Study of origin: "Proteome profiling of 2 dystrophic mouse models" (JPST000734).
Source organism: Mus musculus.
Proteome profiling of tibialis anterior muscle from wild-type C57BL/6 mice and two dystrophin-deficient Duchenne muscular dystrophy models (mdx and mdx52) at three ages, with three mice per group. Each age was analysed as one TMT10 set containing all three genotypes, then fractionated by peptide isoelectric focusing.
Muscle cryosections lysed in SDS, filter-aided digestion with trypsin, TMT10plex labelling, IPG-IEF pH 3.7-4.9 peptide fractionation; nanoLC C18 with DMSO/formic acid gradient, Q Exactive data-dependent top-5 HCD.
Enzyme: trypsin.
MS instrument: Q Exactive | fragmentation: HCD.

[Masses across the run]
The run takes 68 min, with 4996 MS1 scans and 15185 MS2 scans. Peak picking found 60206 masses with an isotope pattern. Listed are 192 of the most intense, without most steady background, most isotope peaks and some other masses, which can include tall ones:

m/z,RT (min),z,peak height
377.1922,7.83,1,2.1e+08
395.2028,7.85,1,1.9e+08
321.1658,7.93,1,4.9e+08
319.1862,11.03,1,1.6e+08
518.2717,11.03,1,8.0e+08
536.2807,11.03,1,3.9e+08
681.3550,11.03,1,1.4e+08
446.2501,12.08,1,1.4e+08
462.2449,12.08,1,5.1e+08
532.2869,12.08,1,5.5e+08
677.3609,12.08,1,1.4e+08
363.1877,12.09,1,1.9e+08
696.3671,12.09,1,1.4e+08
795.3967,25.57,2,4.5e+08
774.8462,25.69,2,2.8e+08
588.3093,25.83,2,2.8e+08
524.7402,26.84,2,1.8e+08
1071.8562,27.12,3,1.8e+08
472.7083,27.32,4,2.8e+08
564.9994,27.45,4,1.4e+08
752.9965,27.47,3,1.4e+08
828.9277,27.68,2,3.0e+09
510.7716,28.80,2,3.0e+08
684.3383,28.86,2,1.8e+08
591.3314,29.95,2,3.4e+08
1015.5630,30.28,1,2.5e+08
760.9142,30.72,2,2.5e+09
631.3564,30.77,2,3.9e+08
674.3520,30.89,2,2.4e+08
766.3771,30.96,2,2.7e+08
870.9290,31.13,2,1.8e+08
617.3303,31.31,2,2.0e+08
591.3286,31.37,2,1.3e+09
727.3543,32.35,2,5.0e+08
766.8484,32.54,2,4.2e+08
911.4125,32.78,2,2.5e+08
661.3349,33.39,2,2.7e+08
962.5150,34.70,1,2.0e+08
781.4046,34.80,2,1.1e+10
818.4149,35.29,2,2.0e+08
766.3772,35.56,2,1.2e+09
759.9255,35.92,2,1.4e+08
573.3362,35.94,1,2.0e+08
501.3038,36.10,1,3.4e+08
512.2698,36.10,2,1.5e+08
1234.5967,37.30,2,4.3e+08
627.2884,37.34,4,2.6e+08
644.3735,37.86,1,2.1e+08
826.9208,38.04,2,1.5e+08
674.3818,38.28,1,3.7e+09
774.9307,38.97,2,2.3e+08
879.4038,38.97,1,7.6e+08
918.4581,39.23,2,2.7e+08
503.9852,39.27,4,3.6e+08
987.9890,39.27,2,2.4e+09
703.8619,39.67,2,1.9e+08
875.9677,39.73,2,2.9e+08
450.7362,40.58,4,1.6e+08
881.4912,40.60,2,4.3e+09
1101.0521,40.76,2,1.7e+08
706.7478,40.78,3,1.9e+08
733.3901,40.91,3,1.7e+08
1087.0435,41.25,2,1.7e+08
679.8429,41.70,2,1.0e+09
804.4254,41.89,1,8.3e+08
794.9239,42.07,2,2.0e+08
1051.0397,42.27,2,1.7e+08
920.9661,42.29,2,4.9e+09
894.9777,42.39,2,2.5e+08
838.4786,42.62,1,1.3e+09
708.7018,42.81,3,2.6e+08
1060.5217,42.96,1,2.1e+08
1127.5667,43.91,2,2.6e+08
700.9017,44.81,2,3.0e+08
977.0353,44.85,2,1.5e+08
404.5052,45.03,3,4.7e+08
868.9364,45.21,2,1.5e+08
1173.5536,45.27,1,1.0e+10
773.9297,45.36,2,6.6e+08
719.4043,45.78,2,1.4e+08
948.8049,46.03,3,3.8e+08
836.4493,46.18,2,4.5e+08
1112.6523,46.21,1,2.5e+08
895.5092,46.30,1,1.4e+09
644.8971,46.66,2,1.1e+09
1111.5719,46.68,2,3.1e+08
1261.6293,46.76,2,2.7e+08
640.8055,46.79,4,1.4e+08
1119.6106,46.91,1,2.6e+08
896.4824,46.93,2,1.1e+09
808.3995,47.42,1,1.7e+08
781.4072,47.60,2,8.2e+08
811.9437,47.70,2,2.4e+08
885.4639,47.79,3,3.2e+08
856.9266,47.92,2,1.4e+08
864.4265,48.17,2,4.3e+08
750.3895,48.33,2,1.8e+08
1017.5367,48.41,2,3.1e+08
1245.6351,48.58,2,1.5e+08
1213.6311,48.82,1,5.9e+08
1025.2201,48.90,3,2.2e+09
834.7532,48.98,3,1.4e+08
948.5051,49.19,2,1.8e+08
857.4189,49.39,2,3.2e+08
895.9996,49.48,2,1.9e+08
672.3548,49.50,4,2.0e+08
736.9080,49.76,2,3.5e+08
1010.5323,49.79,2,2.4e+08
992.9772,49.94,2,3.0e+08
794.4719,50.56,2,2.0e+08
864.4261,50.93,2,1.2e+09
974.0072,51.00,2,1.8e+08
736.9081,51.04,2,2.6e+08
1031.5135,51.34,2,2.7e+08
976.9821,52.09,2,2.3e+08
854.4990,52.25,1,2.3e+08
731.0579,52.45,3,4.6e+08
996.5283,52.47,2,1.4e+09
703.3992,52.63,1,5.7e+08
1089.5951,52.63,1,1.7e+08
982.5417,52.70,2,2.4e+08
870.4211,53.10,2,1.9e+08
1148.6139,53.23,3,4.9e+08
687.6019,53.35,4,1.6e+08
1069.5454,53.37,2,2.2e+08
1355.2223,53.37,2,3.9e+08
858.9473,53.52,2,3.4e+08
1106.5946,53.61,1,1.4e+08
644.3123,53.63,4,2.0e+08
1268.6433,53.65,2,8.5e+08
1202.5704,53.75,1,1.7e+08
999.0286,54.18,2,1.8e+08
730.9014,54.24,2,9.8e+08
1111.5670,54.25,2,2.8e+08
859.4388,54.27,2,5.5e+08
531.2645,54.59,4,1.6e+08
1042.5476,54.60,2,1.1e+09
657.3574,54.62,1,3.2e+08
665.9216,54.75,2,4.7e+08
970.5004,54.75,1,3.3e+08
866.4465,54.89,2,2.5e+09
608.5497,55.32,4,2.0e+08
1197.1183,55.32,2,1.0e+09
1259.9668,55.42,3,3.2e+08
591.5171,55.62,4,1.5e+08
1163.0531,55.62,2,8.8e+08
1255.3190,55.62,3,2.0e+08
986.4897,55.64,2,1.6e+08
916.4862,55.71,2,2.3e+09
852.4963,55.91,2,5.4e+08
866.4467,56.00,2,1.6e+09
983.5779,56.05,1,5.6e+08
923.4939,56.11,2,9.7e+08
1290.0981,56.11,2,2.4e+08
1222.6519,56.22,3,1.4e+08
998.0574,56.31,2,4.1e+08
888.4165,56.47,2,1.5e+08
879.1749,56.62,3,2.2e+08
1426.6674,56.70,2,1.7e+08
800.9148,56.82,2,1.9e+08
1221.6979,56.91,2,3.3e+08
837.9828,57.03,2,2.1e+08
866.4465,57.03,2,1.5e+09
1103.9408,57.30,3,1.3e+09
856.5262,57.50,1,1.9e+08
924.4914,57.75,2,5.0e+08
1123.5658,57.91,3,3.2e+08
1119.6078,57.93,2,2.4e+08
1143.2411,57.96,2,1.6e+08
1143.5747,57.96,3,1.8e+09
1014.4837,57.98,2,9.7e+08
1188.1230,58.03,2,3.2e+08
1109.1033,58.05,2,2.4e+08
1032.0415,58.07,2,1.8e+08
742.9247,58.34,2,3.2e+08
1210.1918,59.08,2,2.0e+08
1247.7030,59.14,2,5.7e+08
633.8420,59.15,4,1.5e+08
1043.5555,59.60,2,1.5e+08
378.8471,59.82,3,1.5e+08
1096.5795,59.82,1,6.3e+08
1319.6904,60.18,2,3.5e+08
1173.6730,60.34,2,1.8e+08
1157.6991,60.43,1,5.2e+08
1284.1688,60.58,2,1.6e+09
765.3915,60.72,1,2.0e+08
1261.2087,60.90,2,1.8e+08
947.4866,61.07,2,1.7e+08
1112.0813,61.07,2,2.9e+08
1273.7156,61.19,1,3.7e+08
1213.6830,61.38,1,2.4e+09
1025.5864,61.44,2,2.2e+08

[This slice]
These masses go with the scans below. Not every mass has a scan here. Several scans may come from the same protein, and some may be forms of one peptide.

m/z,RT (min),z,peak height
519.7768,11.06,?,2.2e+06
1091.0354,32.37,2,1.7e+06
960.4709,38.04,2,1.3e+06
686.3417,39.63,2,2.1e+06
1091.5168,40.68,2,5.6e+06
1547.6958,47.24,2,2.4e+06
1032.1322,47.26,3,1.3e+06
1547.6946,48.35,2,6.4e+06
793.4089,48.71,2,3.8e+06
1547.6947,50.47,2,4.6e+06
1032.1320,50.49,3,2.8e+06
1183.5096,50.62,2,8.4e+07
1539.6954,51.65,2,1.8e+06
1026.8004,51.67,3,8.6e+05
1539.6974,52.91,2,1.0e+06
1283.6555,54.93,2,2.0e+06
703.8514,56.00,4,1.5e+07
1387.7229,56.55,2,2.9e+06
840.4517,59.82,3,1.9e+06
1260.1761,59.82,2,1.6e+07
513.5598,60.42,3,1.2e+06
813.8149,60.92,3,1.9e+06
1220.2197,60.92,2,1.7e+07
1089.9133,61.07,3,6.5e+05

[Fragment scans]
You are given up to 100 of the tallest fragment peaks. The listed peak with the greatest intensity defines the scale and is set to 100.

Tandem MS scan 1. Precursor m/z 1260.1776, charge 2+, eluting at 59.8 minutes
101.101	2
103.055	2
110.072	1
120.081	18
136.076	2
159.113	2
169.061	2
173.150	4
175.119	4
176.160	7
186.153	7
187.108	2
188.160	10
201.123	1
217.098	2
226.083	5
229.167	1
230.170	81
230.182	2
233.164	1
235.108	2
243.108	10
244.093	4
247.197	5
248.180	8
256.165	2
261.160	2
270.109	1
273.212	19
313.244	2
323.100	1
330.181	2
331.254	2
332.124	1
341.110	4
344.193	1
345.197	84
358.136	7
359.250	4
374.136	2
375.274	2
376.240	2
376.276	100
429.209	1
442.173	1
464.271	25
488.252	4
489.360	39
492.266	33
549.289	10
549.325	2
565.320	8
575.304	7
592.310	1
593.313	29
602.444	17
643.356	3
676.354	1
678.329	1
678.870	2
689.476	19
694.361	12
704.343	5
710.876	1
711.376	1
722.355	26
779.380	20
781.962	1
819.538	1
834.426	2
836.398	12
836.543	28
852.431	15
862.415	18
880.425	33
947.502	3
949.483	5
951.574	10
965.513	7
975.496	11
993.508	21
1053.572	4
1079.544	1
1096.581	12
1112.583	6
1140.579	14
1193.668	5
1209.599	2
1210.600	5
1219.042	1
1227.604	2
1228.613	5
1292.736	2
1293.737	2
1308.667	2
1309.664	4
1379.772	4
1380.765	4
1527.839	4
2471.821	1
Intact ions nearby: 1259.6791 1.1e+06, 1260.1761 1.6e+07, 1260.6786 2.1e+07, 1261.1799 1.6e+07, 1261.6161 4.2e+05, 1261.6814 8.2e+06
Labelled peaks: y1 (376.28); b1 (345.20); tag ion (230.17); y2 (489.36); b2 (492.27); b6 (880.43); b3 (593.31); y5 (836.54); b4 (722.36); a2 (464.27); b7 (993.51); b5 (779.38); y4 (689.48); b6-H2O (862.42); immonium F (120.08); y3 (602.44); a6 (852.43); b8 (1140.58); a4 (694.36); b7-H2O (975.50); y6 (951.57); int NQ (243.11); a3 (565.32); int NQD (358.14); b3-H2O (575.30); a7 (965.51); a8 (1112.58); y8 (1193.67); b4-H2O (704.34); int QD (244.09); y1-NH3 (359.25); y10+i (1380.77); y10 (1379.77); int LF (261.16); int FS (235.11); b9 (1227.60); b9-H2O (1209.60); b10-H2O (1308.67); int SV-CO (159.11); int SV (187.11); y9+i (1293.74); int FS-H2O (217.10); y9 (1292.74); int SL (201.12); int LF-CO (233.16); int SVNQ (429.21)
Leading candidate: [TMT6plex]-DFTEGTLFSVNQDFSLIK[TMT6plex]
Chance of being right: 99%

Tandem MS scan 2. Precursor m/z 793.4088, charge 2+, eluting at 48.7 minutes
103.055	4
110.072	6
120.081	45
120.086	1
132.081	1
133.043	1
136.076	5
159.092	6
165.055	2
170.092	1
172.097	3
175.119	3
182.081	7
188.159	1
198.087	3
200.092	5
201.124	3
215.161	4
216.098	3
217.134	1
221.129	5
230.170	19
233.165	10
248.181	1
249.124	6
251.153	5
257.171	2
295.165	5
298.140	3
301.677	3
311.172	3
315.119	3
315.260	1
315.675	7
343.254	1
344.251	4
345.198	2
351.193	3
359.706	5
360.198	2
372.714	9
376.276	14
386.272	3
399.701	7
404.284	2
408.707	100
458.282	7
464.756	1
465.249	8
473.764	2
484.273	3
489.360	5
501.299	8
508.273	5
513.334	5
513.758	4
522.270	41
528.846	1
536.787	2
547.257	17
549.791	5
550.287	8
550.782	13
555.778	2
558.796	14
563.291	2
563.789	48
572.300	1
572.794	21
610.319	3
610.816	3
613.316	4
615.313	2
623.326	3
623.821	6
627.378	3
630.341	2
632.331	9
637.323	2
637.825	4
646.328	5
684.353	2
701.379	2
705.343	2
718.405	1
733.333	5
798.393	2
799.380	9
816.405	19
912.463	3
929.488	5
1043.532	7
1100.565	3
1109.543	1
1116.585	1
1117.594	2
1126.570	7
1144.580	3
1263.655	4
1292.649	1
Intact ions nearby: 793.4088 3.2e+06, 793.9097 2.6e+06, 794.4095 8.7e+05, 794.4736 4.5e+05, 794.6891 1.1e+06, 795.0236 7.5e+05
Labelled peaks: b5(2+) (408.71); b8-H2O(2+) (563.79); immonium F (120.08); b7(2+) (522.27); b8(2+) (572.79); b5 (816.41); tag ion (230.17); b5-NH3 (799.38); b2 (501.30); b6(2+) (465.25); y1 (182.08); b7 (1043.53); b8-H2O (1126.57); b5-H2O(2+) (399.70); int TF (249.12); immonium Y (136.08); int TF-CO (221.13); b6 (929.49); y2 (295.17); b9(2+) (646.33); b3-NH3 (613.32); b9-H2O(2+)+i (637.83); b7-NH3(2+) (513.76); b6-NH3 (912.46); int NT-H2O (198.09); int NT (216.10); b2-NH3 (484.27); b8 (1144.58); b1 (386.27); b9-H2O(2+) (637.32); b4 (701.38); b4-NH3 (684.35); b3 (630.34); b5-H2O (798.39); a8 (1116.59)
Leading candidate: [TMT6plex]-RDEADINTFIY
Chance of being right: 99%

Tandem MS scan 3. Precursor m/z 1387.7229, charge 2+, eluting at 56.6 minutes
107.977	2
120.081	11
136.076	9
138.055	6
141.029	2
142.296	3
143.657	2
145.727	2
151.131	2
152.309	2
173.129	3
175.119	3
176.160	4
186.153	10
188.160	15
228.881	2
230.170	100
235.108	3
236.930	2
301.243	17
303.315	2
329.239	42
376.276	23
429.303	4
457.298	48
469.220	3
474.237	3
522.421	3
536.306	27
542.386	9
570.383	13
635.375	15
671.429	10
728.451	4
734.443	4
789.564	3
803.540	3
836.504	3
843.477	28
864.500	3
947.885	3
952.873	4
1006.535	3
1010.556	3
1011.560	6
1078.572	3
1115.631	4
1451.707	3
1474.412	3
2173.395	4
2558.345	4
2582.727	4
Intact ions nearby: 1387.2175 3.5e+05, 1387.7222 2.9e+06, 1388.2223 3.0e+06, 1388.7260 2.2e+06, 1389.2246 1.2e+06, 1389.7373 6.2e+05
Labelled peaks: tag ion (230.17); b2 (457.30); b1 (329.24); b6 (843.48); y2 (536.31); y1 (376.28); a1 (301.24); y3 (635.38); b3 (570.38); immonium F (120.08); b4 (671.43); a3 (542.39); immonium Y (136.08); a2 (429.30); y4 (734.44); b5 (728.45); y6 (1010.56); b7 (1006.54); int YA (235.11)
Leading candidate: [TMT6plex]-VQITGDYASGVTVEDFEVVC[Carbamidomethyl]K[TMT6plex]
Chance of being right: 99%

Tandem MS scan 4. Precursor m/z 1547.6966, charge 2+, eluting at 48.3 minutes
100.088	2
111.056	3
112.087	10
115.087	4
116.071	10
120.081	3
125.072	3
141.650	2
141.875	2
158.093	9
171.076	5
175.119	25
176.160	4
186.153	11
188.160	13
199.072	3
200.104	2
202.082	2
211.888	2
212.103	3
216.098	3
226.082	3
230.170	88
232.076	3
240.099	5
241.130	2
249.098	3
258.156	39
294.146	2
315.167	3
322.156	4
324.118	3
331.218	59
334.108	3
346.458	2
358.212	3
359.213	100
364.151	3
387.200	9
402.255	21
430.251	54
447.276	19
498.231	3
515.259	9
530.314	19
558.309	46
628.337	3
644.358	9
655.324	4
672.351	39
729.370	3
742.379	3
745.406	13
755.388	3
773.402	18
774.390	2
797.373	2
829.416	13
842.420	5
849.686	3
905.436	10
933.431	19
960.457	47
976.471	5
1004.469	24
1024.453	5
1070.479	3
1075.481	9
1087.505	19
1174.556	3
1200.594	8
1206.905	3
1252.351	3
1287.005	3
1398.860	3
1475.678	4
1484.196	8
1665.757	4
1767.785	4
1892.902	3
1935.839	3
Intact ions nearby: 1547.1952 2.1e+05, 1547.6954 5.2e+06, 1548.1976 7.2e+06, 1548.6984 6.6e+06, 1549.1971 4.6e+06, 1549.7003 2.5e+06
Labelled peaks: b1 (359.21); tag ion (230.17); a1 (331.22); b2 (430.25); y8-CH4SO (960.46); b3 (558.31); y2-CH4SO (258.16); b4 (672.35); y1 (175.12); b7 (1004.47); a2 (402.26); b6 (933.43); b8-CH4SO (1087.51); a3 (530.31); b5 (773.40); y7-CH4SO (829.42); a5 (745.41); a6 (905.44); immonium R-NH3 (112.09); y1-NH3 (158.09); a4 (644.36); y4-CH4SO (515.26); y9-CH4SO (1075.48); y3-CH4SO (387.20); b9-CH4SO (1200.59); a7 (976.47); y8 (1024.45); y14-CH4SO (1665.76); y2 (322.16); b4-NH3 (655.32); immonium F (120.08); y10-CH4SO (1174.56); b5-H2O (755.39); int DMS (334.11); int NT (216.10); int SNI (315.17); y5-CH4SO (628.34); int C[Carbamidomethyl]A (232.08); int AQ (200.10); int SN (202.08)
Leading candidate: [TMT6plex]-EAQNTC[Carbamidomethyl]AM[Oxidation]LTTFNEVDMSNIQEM[Oxidation]R
Chance of being right: 80%
Close rivals: [TMT6plex]-EAQNTC[Carbamidomethyl]AM[Oxidation]LTTFNEVDM[Oxidation]SNIQEMR, 10%
The site of the modification is ambiguous.

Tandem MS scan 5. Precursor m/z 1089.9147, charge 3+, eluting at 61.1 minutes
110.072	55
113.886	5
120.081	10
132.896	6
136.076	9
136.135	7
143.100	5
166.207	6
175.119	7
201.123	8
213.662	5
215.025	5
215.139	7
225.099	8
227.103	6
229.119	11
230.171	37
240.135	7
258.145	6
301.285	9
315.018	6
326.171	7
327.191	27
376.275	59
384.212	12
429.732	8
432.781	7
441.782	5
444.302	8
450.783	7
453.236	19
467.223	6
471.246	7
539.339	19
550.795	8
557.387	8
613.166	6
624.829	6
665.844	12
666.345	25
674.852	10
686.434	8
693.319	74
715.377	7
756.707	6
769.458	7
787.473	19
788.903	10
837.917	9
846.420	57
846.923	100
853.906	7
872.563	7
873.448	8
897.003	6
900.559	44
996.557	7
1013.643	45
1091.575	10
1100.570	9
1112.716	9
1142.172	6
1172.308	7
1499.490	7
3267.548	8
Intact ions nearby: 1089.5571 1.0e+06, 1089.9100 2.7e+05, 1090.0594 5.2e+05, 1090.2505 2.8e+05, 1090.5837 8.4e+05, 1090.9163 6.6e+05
Labelled peaks: y5 (693.32); immonium H (110.07); b7 (1013.64); b6 (900.56); tag ion (230.17); b5 (787.47); b8 (1112.72); immonium Y (136.08); b2 (444.30); b3 (557.39); b4 (686.43); y1 (175.12); a6 (872.56); b5-H2O (769.46); int PLD (326.17); y3 (467.22)
Leading candidate: [TMT6plex]-TLLETLLVHSLDTPLDIDIAGDPEYER
Chance of being right: 90%

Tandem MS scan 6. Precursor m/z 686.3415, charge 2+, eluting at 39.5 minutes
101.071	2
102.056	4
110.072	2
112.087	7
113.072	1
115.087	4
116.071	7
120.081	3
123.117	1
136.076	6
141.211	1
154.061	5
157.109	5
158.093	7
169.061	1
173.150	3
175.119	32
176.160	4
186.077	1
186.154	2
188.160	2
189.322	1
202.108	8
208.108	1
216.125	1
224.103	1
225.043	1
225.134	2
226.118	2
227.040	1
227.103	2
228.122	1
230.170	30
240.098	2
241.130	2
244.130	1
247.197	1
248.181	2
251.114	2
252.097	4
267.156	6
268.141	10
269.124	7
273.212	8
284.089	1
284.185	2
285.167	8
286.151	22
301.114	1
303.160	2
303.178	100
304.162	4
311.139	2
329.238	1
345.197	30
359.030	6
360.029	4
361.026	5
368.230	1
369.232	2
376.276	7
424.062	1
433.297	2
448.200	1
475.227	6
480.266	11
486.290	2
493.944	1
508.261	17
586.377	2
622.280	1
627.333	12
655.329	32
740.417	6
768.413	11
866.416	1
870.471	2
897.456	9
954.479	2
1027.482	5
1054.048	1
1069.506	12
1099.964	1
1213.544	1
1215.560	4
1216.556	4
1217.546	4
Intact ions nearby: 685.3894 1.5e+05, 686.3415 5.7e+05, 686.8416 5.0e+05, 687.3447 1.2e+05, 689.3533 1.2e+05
Labelled peaks: y2 (303.18); b3 (655.33); y1 (175.12); b1 (345.20); tag ion (230.17); y2-NH3 (286.15); b2 (508.26); a3 (627.33); b7 (1069.51); b4 (768.41); a2 (480.27); b5 (897.46); y2-H2O (285.17); y1-NH3 (158.09); immonium R-NH3 (112.09); a4 (740.42); immonium Y (136.08); y4 (475.23); y8 (1027.48); y1-H2O (157.11); immonium E (102.06); immonium F (120.08); b6 (954.48); int YF (311.14); immonium Q (101.07); int GDQ (301.11)
Leading candidate: [TMT6plex]-DYFLEGDQR
Chance of being right: 99%

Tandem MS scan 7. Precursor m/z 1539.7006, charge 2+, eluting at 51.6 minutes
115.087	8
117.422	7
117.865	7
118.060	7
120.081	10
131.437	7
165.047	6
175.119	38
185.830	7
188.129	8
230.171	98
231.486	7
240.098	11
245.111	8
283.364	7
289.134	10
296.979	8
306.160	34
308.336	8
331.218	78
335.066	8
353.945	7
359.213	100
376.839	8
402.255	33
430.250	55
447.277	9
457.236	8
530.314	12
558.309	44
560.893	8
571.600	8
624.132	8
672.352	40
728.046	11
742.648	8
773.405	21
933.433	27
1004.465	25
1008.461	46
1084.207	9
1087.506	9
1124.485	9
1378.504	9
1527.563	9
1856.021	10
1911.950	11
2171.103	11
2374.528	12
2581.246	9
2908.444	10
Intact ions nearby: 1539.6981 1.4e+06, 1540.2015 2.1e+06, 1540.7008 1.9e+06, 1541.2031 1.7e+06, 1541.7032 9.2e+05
Labelled peaks: b1 (359.21); tag ion (230.17); a1 (331.22); b2 (430.25); y8 (1008.46); b3 (558.31); b4 (672.35); y1 (175.12); y2 (306.16); a2 (402.26); b6 (933.43); b7 (1004.47); b5 (773.41); a3 (530.31); immonium F (120.08); y2-NH3 (289.13); b8-CH4SO (1087.51)
Leading candidate: [TMT6plex]-EAQNTC[Carbamidomethyl]AM[Oxidation]LTTFNEVDMSNIQEMR
Chance of being right: 90%

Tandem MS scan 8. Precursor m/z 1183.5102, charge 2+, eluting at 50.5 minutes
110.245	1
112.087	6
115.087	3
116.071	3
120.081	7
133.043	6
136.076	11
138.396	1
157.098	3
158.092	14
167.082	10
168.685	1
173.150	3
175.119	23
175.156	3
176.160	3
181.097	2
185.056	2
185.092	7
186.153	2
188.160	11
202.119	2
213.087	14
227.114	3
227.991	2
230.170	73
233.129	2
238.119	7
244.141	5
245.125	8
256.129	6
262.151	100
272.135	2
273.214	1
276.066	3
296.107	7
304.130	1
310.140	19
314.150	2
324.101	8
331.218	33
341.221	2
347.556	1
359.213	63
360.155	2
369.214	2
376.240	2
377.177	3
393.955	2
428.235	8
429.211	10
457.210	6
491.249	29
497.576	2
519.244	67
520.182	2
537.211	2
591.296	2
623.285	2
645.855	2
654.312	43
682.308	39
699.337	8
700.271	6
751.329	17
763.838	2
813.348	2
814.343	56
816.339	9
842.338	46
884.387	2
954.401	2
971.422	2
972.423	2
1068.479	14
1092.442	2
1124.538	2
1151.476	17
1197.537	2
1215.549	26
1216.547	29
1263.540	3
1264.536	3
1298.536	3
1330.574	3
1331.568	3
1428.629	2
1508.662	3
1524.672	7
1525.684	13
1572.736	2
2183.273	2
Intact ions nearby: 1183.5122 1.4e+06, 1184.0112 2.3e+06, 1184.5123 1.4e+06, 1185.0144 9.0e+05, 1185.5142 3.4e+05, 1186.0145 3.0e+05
Labelled peaks: y2 (262.15); tag ion (230.17); b2 (519.24); b1 (359.21); a4 (814.34); b4 (842.34); a3 (654.31); b3 (682.31); a1 (331.22); a2 (491.25); y10+i (1216.55); y10 (1215.55); y1 (175.12); int PPD (310.14); b7 (1151.48); y1-NH3 (158.09); int PD (213.09); y9 (1068.48); y13+i (1525.68); immonium Y (136.08); int PS-H2O (167.08); y2-NH3 (245.13); int C[Carbamidomethyl]Y (324.10); y13 (1524.67); int C[Carbamidomethyl]Y-CO (296.11); int PS (185.09); int PSA-H2O (238.12); immonium F (120.08); immonium C(cam) (133.04); int PPDF (457.21); y5 (700.27); int PSA (256.13); immonium R-NH3 (112.09); y2-H2O (244.14); int C[Carbamidomethyl]D (276.07); y11+i (1331.57); y3 (377.18); int PS-CO (157.10); y11 (1330.57); b8 (1298.54); y4-NH3 (520.18); int PSAL (369.21); y6 (813.35); y7 (884.39); y10-H2O (1197.54); y3-NH3 (360.16); y8+i (972.42); y8-NH3 (954.40); y8 (971.42); y4 (537.21)
Leading candidate: [TMT6plex]-EC[Carbamidomethyl]YC[Carbamidomethyl]PPDFPSALYC[Carbamidomethyl]DSR
Chance of being right: 99%

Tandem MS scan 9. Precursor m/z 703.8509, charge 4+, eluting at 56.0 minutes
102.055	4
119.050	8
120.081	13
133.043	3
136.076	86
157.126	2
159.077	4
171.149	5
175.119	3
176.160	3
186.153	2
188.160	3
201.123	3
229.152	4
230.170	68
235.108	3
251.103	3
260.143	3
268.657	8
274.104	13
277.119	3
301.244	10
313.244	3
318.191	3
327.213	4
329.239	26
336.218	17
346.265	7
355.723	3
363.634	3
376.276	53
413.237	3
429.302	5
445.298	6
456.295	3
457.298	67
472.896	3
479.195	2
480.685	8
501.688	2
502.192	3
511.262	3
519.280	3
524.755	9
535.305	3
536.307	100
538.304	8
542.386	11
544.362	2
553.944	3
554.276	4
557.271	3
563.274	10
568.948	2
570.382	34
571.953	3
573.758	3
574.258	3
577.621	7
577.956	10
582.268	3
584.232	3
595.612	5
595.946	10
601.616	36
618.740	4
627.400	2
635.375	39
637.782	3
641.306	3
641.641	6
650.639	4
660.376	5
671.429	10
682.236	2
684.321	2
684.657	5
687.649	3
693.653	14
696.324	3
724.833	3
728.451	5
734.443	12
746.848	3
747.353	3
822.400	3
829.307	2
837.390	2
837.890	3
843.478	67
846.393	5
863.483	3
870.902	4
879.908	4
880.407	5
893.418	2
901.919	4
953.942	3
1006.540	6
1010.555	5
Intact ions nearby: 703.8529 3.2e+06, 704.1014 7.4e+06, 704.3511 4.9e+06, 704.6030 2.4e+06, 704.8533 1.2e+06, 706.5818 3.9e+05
Relative to scan 3, the neutral mass is about 37.94 Da heavier. Recurring here: scan 3's b5, b6, b7, y1, y2, y3, y4 and y6.
Labelled peaks: y2 (536.31); immonium Y (136.08); tag ion (230.17); b2 (457.30); b6 (843.48); y1 (376.28); y3 (635.38); b3 (570.38); b1 (329.24); immonium F (120.08); int TGD (274.10); y4 (734.44); a3 (542.39); a1 (301.24); b4 (671.43); y2(2+) (268.66); b7 (1006.54); b5 (728.45); y6 (1010.56); a2 (429.30); immonium E (102.06); int TG (159.08); y7-NH3(2+)+i (574.26); y7-NH3(2+) (573.76); int FE (277.12); y10(2+)+i (747.35); immonium C(cam) (133.04); y7(2+) (582.27); y3(2+) (318.19); y10(2+) (746.85); y2-NH3 (519.28); y2-NH3(2+) (260.14); y5 (863.48); int YA (235.11); y8-H2O(2+) (637.78); y9(2+) (696.32); int VT (201.12)
Leading candidate: [TMT6plex]-VQITGDYASGVTVEDFEVVC[Carbamidomethyl]K[TMT6plex] with a calcium ion in place of two protons (+37.947 Da); the site is not settled
Chance of being right: 90%

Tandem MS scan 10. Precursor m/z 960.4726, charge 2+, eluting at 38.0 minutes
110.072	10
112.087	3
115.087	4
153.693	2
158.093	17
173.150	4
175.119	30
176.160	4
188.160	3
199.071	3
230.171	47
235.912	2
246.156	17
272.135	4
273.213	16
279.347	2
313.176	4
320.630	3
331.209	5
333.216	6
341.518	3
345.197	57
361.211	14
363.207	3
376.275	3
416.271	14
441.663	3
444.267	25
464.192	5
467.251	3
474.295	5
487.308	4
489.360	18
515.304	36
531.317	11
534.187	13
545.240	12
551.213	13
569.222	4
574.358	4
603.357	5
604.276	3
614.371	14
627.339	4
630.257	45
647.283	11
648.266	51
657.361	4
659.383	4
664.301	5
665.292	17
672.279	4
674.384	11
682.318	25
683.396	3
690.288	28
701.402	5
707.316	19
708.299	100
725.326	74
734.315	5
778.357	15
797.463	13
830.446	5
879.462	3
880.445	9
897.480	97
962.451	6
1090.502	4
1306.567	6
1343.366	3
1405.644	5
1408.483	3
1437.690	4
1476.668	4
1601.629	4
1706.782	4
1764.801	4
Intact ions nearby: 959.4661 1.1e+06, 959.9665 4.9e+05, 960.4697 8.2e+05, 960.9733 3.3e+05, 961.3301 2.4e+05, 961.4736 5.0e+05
Labelled peaks: b1 (345.20); tag ion (230.17); b3 (515.30); y1 (175.12); b2 (444.27); y2 (246.16); y1-NH3 (158.09); a2 (416.27); b4 (614.37); y12 (1306.57); b6 (830.45); b5 (701.40); y13 (1405.64); y10 (1090.50); a3 (487.31); y14 (1476.67); b5-H2O (683.40); immonium R-NH3 (112.09)
Leading candidate: [TMT6plex]-DVAVSEEVGQAAC[Carbamidomethyl]EAR
Chance of being right: 99%

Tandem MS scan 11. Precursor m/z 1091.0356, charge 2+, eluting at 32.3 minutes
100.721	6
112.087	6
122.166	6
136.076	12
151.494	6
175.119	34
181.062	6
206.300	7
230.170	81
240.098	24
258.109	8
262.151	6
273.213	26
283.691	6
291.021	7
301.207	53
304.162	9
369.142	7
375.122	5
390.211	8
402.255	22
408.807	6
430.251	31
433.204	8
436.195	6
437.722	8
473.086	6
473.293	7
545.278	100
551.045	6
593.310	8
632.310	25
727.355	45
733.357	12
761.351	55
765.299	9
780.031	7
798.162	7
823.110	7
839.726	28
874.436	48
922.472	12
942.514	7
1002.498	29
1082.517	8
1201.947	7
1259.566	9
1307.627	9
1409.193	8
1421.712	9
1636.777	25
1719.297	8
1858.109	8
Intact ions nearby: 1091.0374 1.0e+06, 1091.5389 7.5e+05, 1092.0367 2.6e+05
Labelled peaks: b3 (545.28); tag ion (230.17); b5 (761.35); b1 (301.21); b6 (874.44); y1 (175.12); b2 (430.25); b7 (1002.50); a1 (273.21); b4 (632.31); y13 (1636.78); int QE-H2O (240.10); a2 (402.26); a5 (733.36); y7 (922.47); immonium Y (136.08); y10 (1307.63); int QE (258.11); precursor-NH3(2+) (1082.52); y3 (390.21); immonium R-NH3 (112.09); y2 (262.15)
Leading candidate: [TMT6plex]-AEDSEIQQEQIYQQSR
Chance of being right: 99%

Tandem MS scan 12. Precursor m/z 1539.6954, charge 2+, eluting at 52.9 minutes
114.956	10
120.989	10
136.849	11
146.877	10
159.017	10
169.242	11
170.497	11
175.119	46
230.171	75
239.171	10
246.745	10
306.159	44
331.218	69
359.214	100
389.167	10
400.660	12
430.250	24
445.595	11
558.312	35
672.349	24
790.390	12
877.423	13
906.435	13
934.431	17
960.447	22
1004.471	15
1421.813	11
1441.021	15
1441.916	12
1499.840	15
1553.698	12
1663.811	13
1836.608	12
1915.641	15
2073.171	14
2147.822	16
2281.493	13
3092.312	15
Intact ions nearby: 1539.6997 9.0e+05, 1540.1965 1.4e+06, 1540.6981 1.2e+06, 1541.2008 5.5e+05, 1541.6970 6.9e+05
Same precursor as scan 7. The peaks in common include scan 7's b1, b2, b3, b4, b7, y1 and y2.
Labelled peaks: b1 (359.21); tag ion (230.17); a1 (331.22); y1 (175.12); y2 (306.16); b3 (558.31); b4 (672.35); b2 (430.25); b7 (1004.47); y7 (877.42); y6 (790.39)
Leading candidate: [TMT6plex]-EAQNTC[Carbamidomethyl]AM[Oxidation]LTTFNEVDMSNIQEMR
Chance of being right: 65%
Close rivals: [TMT6plex]-EAQNTC[Carbamidomethyl]AMLTTFNEVDM[Oxidation]SNIQEMR, 20%
The site of the modification is ambiguous.

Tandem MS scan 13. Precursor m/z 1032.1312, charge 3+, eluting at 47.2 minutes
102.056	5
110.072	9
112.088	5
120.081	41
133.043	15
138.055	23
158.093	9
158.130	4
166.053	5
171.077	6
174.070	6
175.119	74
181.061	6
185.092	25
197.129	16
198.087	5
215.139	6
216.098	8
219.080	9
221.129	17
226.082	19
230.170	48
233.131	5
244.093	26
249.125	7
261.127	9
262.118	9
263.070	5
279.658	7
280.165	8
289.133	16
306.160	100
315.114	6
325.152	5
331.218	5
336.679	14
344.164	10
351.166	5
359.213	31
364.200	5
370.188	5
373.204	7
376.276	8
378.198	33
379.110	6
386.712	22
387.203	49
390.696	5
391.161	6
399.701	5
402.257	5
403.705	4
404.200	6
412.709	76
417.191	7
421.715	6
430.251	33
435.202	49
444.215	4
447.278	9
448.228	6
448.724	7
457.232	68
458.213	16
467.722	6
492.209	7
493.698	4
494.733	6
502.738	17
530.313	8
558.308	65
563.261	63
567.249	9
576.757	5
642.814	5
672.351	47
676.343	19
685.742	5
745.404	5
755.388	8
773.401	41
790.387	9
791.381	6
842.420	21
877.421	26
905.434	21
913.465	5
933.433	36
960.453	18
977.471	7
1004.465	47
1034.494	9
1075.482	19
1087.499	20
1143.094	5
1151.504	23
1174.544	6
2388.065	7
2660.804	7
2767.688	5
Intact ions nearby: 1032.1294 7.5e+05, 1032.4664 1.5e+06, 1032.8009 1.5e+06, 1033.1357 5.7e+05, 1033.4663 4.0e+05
Relative to scan 7, the neutral mass is about 15.99 Da heavier. The peaks in common include scan 7's b2, b3, b4, b5, b6, b7, y1 and y2.
Labelled peaks: y2 (306.16); y1 (175.12); b3 (558.31); y4 (563.26); y3 (435.20); tag ion (230.17); b4 (672.35); b7 (1004.47); immonium F (120.08); b5 (773.40); b6 (933.43); b2 (430.25); b1 (359.21); y7 (877.42); int NE (244.09); b8 (1151.50); a6 (905.43); b8-CH4SO (1087.50); y5 (676.34); int NE-H2O (226.08); y9-CH4SO (1075.48); y8-CH4SO (960.45); int TF-CO (221.13); int LT-H2O (197.13); y2-NH3 (289.13); immonium C(cam) (133.04); y1-NH3 (158.09); int FN (262.12); y6 (790.39); int AM[Oxidation] (219.08); int M[Oxidation]L (261.13); b5-H2O (755.39); int NT (216.10); a3 (530.31); int TFNE (492.21); y3-H2O (417.19); int TF (249.13); int FNE (391.16); int LT (215.14); int C[Carbamidomethyl]AM[Oxidation] (379.11); a2 (402.26); immonium R-NH3 (112.09); a5 (745.40); int DM[Oxidation] (263.07); immonium E (102.06); int M[Oxidation]L-CO (233.13); a1 (331.22); int NT-H2O (198.09)
Leading candidate: [TMT6plex]-EAQNTC[Carbamidomethyl]AM[Oxidation]LTTFNEVDM[Oxidation]SNIQEMR
Chance of being right: 99%

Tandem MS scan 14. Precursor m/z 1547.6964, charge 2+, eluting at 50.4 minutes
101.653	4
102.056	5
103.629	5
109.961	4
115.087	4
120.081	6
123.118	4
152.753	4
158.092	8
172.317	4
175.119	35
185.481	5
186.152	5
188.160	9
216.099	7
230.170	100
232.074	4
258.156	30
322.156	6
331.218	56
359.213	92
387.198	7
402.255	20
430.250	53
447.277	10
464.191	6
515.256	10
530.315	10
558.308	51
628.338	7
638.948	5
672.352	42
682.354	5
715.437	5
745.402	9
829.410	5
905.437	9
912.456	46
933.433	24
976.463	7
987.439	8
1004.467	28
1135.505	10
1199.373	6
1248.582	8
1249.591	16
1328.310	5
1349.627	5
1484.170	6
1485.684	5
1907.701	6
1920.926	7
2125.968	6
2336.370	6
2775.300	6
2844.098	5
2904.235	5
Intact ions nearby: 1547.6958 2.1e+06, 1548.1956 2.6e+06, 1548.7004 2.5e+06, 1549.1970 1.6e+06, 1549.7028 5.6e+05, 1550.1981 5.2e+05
The same neutral mass as scan 13, in a different charge state, but 3 min later. A modification may sit on another residue here, which would move the fragments between the two sites. Recurring here: that scan's b1, b2, b3, b4, b6, b7 and y1.
Labelled peaks: tag ion (230.17); b1 (359.21); a1 (331.22); b2 (430.25); b3 (558.31); b4 (672.35); y1 (175.12); y2-CH4SO (258.16); b7 (1004.47); b6 (933.43); a2 (402.26); y4-CH4SO (515.26); b8 (1135.51); a3 (530.32); a6 (905.44); b9 (1248.58); b7-NH3 (987.44); y1-NH3 (158.09); y3-CH4SO (387.20); y5-CH4SO (628.34); int NT (216.10); immonium F (120.08); y2 (322.16); b10 (1349.63); immonium E (102.06); int C[Carbamidomethyl]A (232.07)
Leading candidate: [TMT6plex]-EAQNTC[Carbamidomethyl]AMLTTFNEVDM[Oxidation]SNIQEM[Oxidation]R
Chance of being right: 90%

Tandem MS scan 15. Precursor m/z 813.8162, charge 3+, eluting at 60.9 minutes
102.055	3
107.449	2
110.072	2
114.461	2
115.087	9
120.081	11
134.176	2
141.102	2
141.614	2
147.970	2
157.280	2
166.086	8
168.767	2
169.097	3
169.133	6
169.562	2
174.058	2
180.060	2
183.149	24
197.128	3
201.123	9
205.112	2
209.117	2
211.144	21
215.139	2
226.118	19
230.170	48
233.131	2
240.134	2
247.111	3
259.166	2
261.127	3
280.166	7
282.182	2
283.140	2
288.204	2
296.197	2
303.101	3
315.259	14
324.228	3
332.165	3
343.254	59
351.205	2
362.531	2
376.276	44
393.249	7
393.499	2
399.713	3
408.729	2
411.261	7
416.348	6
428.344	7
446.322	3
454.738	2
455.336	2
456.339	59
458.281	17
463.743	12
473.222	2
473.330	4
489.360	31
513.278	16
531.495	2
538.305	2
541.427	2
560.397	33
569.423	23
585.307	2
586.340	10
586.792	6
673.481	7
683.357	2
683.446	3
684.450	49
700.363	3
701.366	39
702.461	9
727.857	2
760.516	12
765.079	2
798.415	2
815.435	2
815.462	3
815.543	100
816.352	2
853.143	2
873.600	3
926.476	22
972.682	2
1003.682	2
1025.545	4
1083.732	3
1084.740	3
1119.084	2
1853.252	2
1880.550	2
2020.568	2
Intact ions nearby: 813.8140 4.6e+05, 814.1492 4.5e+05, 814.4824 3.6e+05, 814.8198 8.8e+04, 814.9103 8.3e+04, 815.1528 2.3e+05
Labelled peaks: b1 (343.25); tag ion (230.17); y1 (376.28); b4 (701.37); y3 (560.40); y2 (489.36); b6 (926.48); b2 (458.28); a1 (315.26); y5 (760.52); b3 (586.34); y4 (673.48); int PLIS (411.26); b7 (1025.55); int PLI (324.23); y8+i (1084.74); y8 (1083.73); int M[Oxidation]LA (332.17); y6 (873.60); int LAP (282.18); b5 (798.42); int PQVM[Oxidation]L (585.31); b4-H2O (683.36)
Leading candidate: [TMT6plex]-IN[Deamidated]QDPQVM[Oxidation]LAPLISIALK[TMT6plex]
Chance of being right: 98%

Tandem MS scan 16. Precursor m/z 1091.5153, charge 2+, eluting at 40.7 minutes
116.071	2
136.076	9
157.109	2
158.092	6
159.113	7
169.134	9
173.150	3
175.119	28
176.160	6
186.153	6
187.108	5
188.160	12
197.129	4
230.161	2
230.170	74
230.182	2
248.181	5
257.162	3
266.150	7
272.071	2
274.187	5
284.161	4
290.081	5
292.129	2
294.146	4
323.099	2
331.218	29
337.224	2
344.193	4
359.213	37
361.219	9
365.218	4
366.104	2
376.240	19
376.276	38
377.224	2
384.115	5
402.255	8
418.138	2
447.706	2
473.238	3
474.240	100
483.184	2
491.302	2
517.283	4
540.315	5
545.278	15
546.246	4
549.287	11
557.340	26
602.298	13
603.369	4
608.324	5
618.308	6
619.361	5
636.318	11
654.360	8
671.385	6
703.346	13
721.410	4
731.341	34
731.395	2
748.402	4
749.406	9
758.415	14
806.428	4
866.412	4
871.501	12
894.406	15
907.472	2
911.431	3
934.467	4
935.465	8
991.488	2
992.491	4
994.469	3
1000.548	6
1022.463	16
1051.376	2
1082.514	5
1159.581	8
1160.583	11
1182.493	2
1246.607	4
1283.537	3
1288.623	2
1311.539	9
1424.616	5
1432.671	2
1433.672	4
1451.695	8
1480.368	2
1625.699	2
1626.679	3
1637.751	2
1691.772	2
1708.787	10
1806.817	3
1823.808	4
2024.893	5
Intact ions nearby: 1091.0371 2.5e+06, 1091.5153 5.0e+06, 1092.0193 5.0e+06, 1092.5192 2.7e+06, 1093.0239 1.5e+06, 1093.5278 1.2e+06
Labelled peaks: b2 (474.24); tag ion (230.17); b1 (359.21); b5 (731.34); a1 (331.22); y1 (175.12); y5 (557.34); b7 (1022.46); b6 (894.41); b3 (545.28); y7 (758.42); b4 (602.30); a5 (703.35); y8 (871.50); y10 (1160.58); y15 (1708.79); int PV-CO (169.13); b9 (1311.54); immonium Y (136.08); y3 (361.22); y6-NH3 (654.36); y12 (1451.70); int PVS-H2O (266.15); int VS-CO (159.11); y1-NH3 (158.09); y9 (1000.55); y6 (671.39); int C[Carbamidomethyl]E (290.08); y5-NH3 (540.32); b10 (1424.62); precursor-H2O(2+) (1082.51); int VS (187.11); y2 (274.19); int PV (197.13); y12-H2O (1433.67); y16 (1823.81); int PVS (284.16); a6 (866.41); a3 (517.28); y3-NH3 (344.19); a7 (994.47); y16-NH3 (1806.82); y2-NH3 (257.16); a9 (1283.54); b8 (1182.49); int QC[Carbamidomethyl]E (418.14); b12 (1625.70); int C[Carbamidomethyl]E-H2O (272.07); y14 (1637.75); int YQ (292.13); y11 (1288.62); y15-NH3 (1691.77); y1-H2O (157.11)
Leading candidate: [TMT6plex]-EDAGEYQC[Carbamidomethyl]EISNPVSVR
Chance of being right: 99%

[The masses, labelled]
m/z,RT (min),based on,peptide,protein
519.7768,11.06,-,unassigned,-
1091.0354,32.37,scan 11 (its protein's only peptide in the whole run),[TMT6plex]-AEDSEIQQEQIYQQSR,UPF0449 protein C19orf25 homolog (Q9D7E4) (rests on one peptide)
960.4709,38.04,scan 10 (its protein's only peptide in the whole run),[TMT6plex]-DVAVSEEVGQAAC[Carbamidomethyl]EAR,Fblim1 (rests on one peptide)
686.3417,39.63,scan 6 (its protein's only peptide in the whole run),[TMT6plex]-DYFLEGDQR,Vps33b (rests on one peptide)
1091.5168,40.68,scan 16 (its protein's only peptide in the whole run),[TMT6plex]-EDAGEYQC[Carbamidomethyl]EISNPVSVR,Ceacam1 (rests on one peptide)
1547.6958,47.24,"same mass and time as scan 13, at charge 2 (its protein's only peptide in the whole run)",[TMT6plex]-EAQNTC[Carbamidomethyl]AM[Oxidation]LTTFNEVDM[Oxidation]SNIQEMR,Dlst (rests on one peptide)
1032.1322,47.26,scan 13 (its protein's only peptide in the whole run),[TMT6plex]-EAQNTC[Carbamidomethyl]AM[Oxidation]LTTFNEVDM[Oxidation]SNIQEMR,Dlst (rests on one peptide)
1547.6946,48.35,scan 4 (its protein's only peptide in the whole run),[TMT6plex]-EAQNTC[Carbamidomethyl]AM[Oxidation]LTTFNEVDMSNIQEM[Oxidation]R (site uncertain),Dlst (rests on one peptide)
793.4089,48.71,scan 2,[TMT6plex]-RDEADINTFIY,Cul5
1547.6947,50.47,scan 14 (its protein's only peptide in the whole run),[TMT6plex]-EAQNTC[Carbamidomethyl]AMLTTFNEVDM[Oxidation]SNIQEM[Oxidation]R,Dlst (rests on one peptide)
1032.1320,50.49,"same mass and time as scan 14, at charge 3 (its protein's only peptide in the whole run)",[TMT6plex]-EAQNTC[Carbamidomethyl]AMLTTFNEVDM[Oxidation]SNIQEM[Oxidation]R,Dlst (rests on one peptide)
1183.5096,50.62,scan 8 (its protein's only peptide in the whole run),[TMT6plex]-EC[Carbamidomethyl]YC[Carbamidomethyl]PPDFPSALYC[Carbamidomethyl]DSR,Prelp (rests on one peptide)
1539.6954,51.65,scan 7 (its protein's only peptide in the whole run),[TMT6plex]-EAQNTC[Carbamidomethyl]AM[Oxidation]LTTFNEVDMSNIQEMR,Dlst (rests on one peptide)
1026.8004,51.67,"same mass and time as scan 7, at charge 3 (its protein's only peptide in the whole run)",[TMT6plex]-EAQNTC[Carbamidomethyl]AM[Oxidation]LTTFNEVDMSNIQEMR,Dlst (rests on one peptide)
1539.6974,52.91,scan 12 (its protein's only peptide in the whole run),[TMT6plex]-EAQNTC[Carbamidomethyl]AM[Oxidation]LTTFNEVDMSNIQEMR (site uncertain),Dlst (rests on one peptide)
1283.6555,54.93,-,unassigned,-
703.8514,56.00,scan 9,[TMT6plex]-VQITGDYASGVTVEDFEVVC[Carbamidomethyl]K[TMT6plex] + a calcium ion in place of two protons (+37.947 Da) (site open),Ampd1
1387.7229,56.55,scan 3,[TMT6plex]-VQITGDYASGVTVEDFEVVC[Carbamidomethyl]K[TMT6plex],Ampd1
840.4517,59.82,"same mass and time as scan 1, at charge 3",[TMT6plex]-DFTEGTLFSVNQDFSLIK[TMT6plex],Cul5
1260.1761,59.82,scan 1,[TMT6plex]-DFTEGTLFSVNQDFSLIK[TMT6plex],Cul5
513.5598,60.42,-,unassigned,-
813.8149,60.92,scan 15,[TMT6plex]-IN[Deamidated]QDPQVM[Oxidation]LAPLISIALK[TMT6plex],Pgm1
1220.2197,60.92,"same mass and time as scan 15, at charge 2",[TMT6plex]-IN[Deamidated]QDPQVM[Oxidation]LAPLISIALK[TMT6plex],Pgm1
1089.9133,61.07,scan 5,[TMT6plex]-TLLETLLVHSLDTPLDIDIAGDPEYER,Pcdh1

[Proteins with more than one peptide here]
- Scans 1 and 2: 2 peptides of Cullin-5 (Cul5, Q9D5V5). These scans cover residues 659-676 and 768-778 of its 780 residues.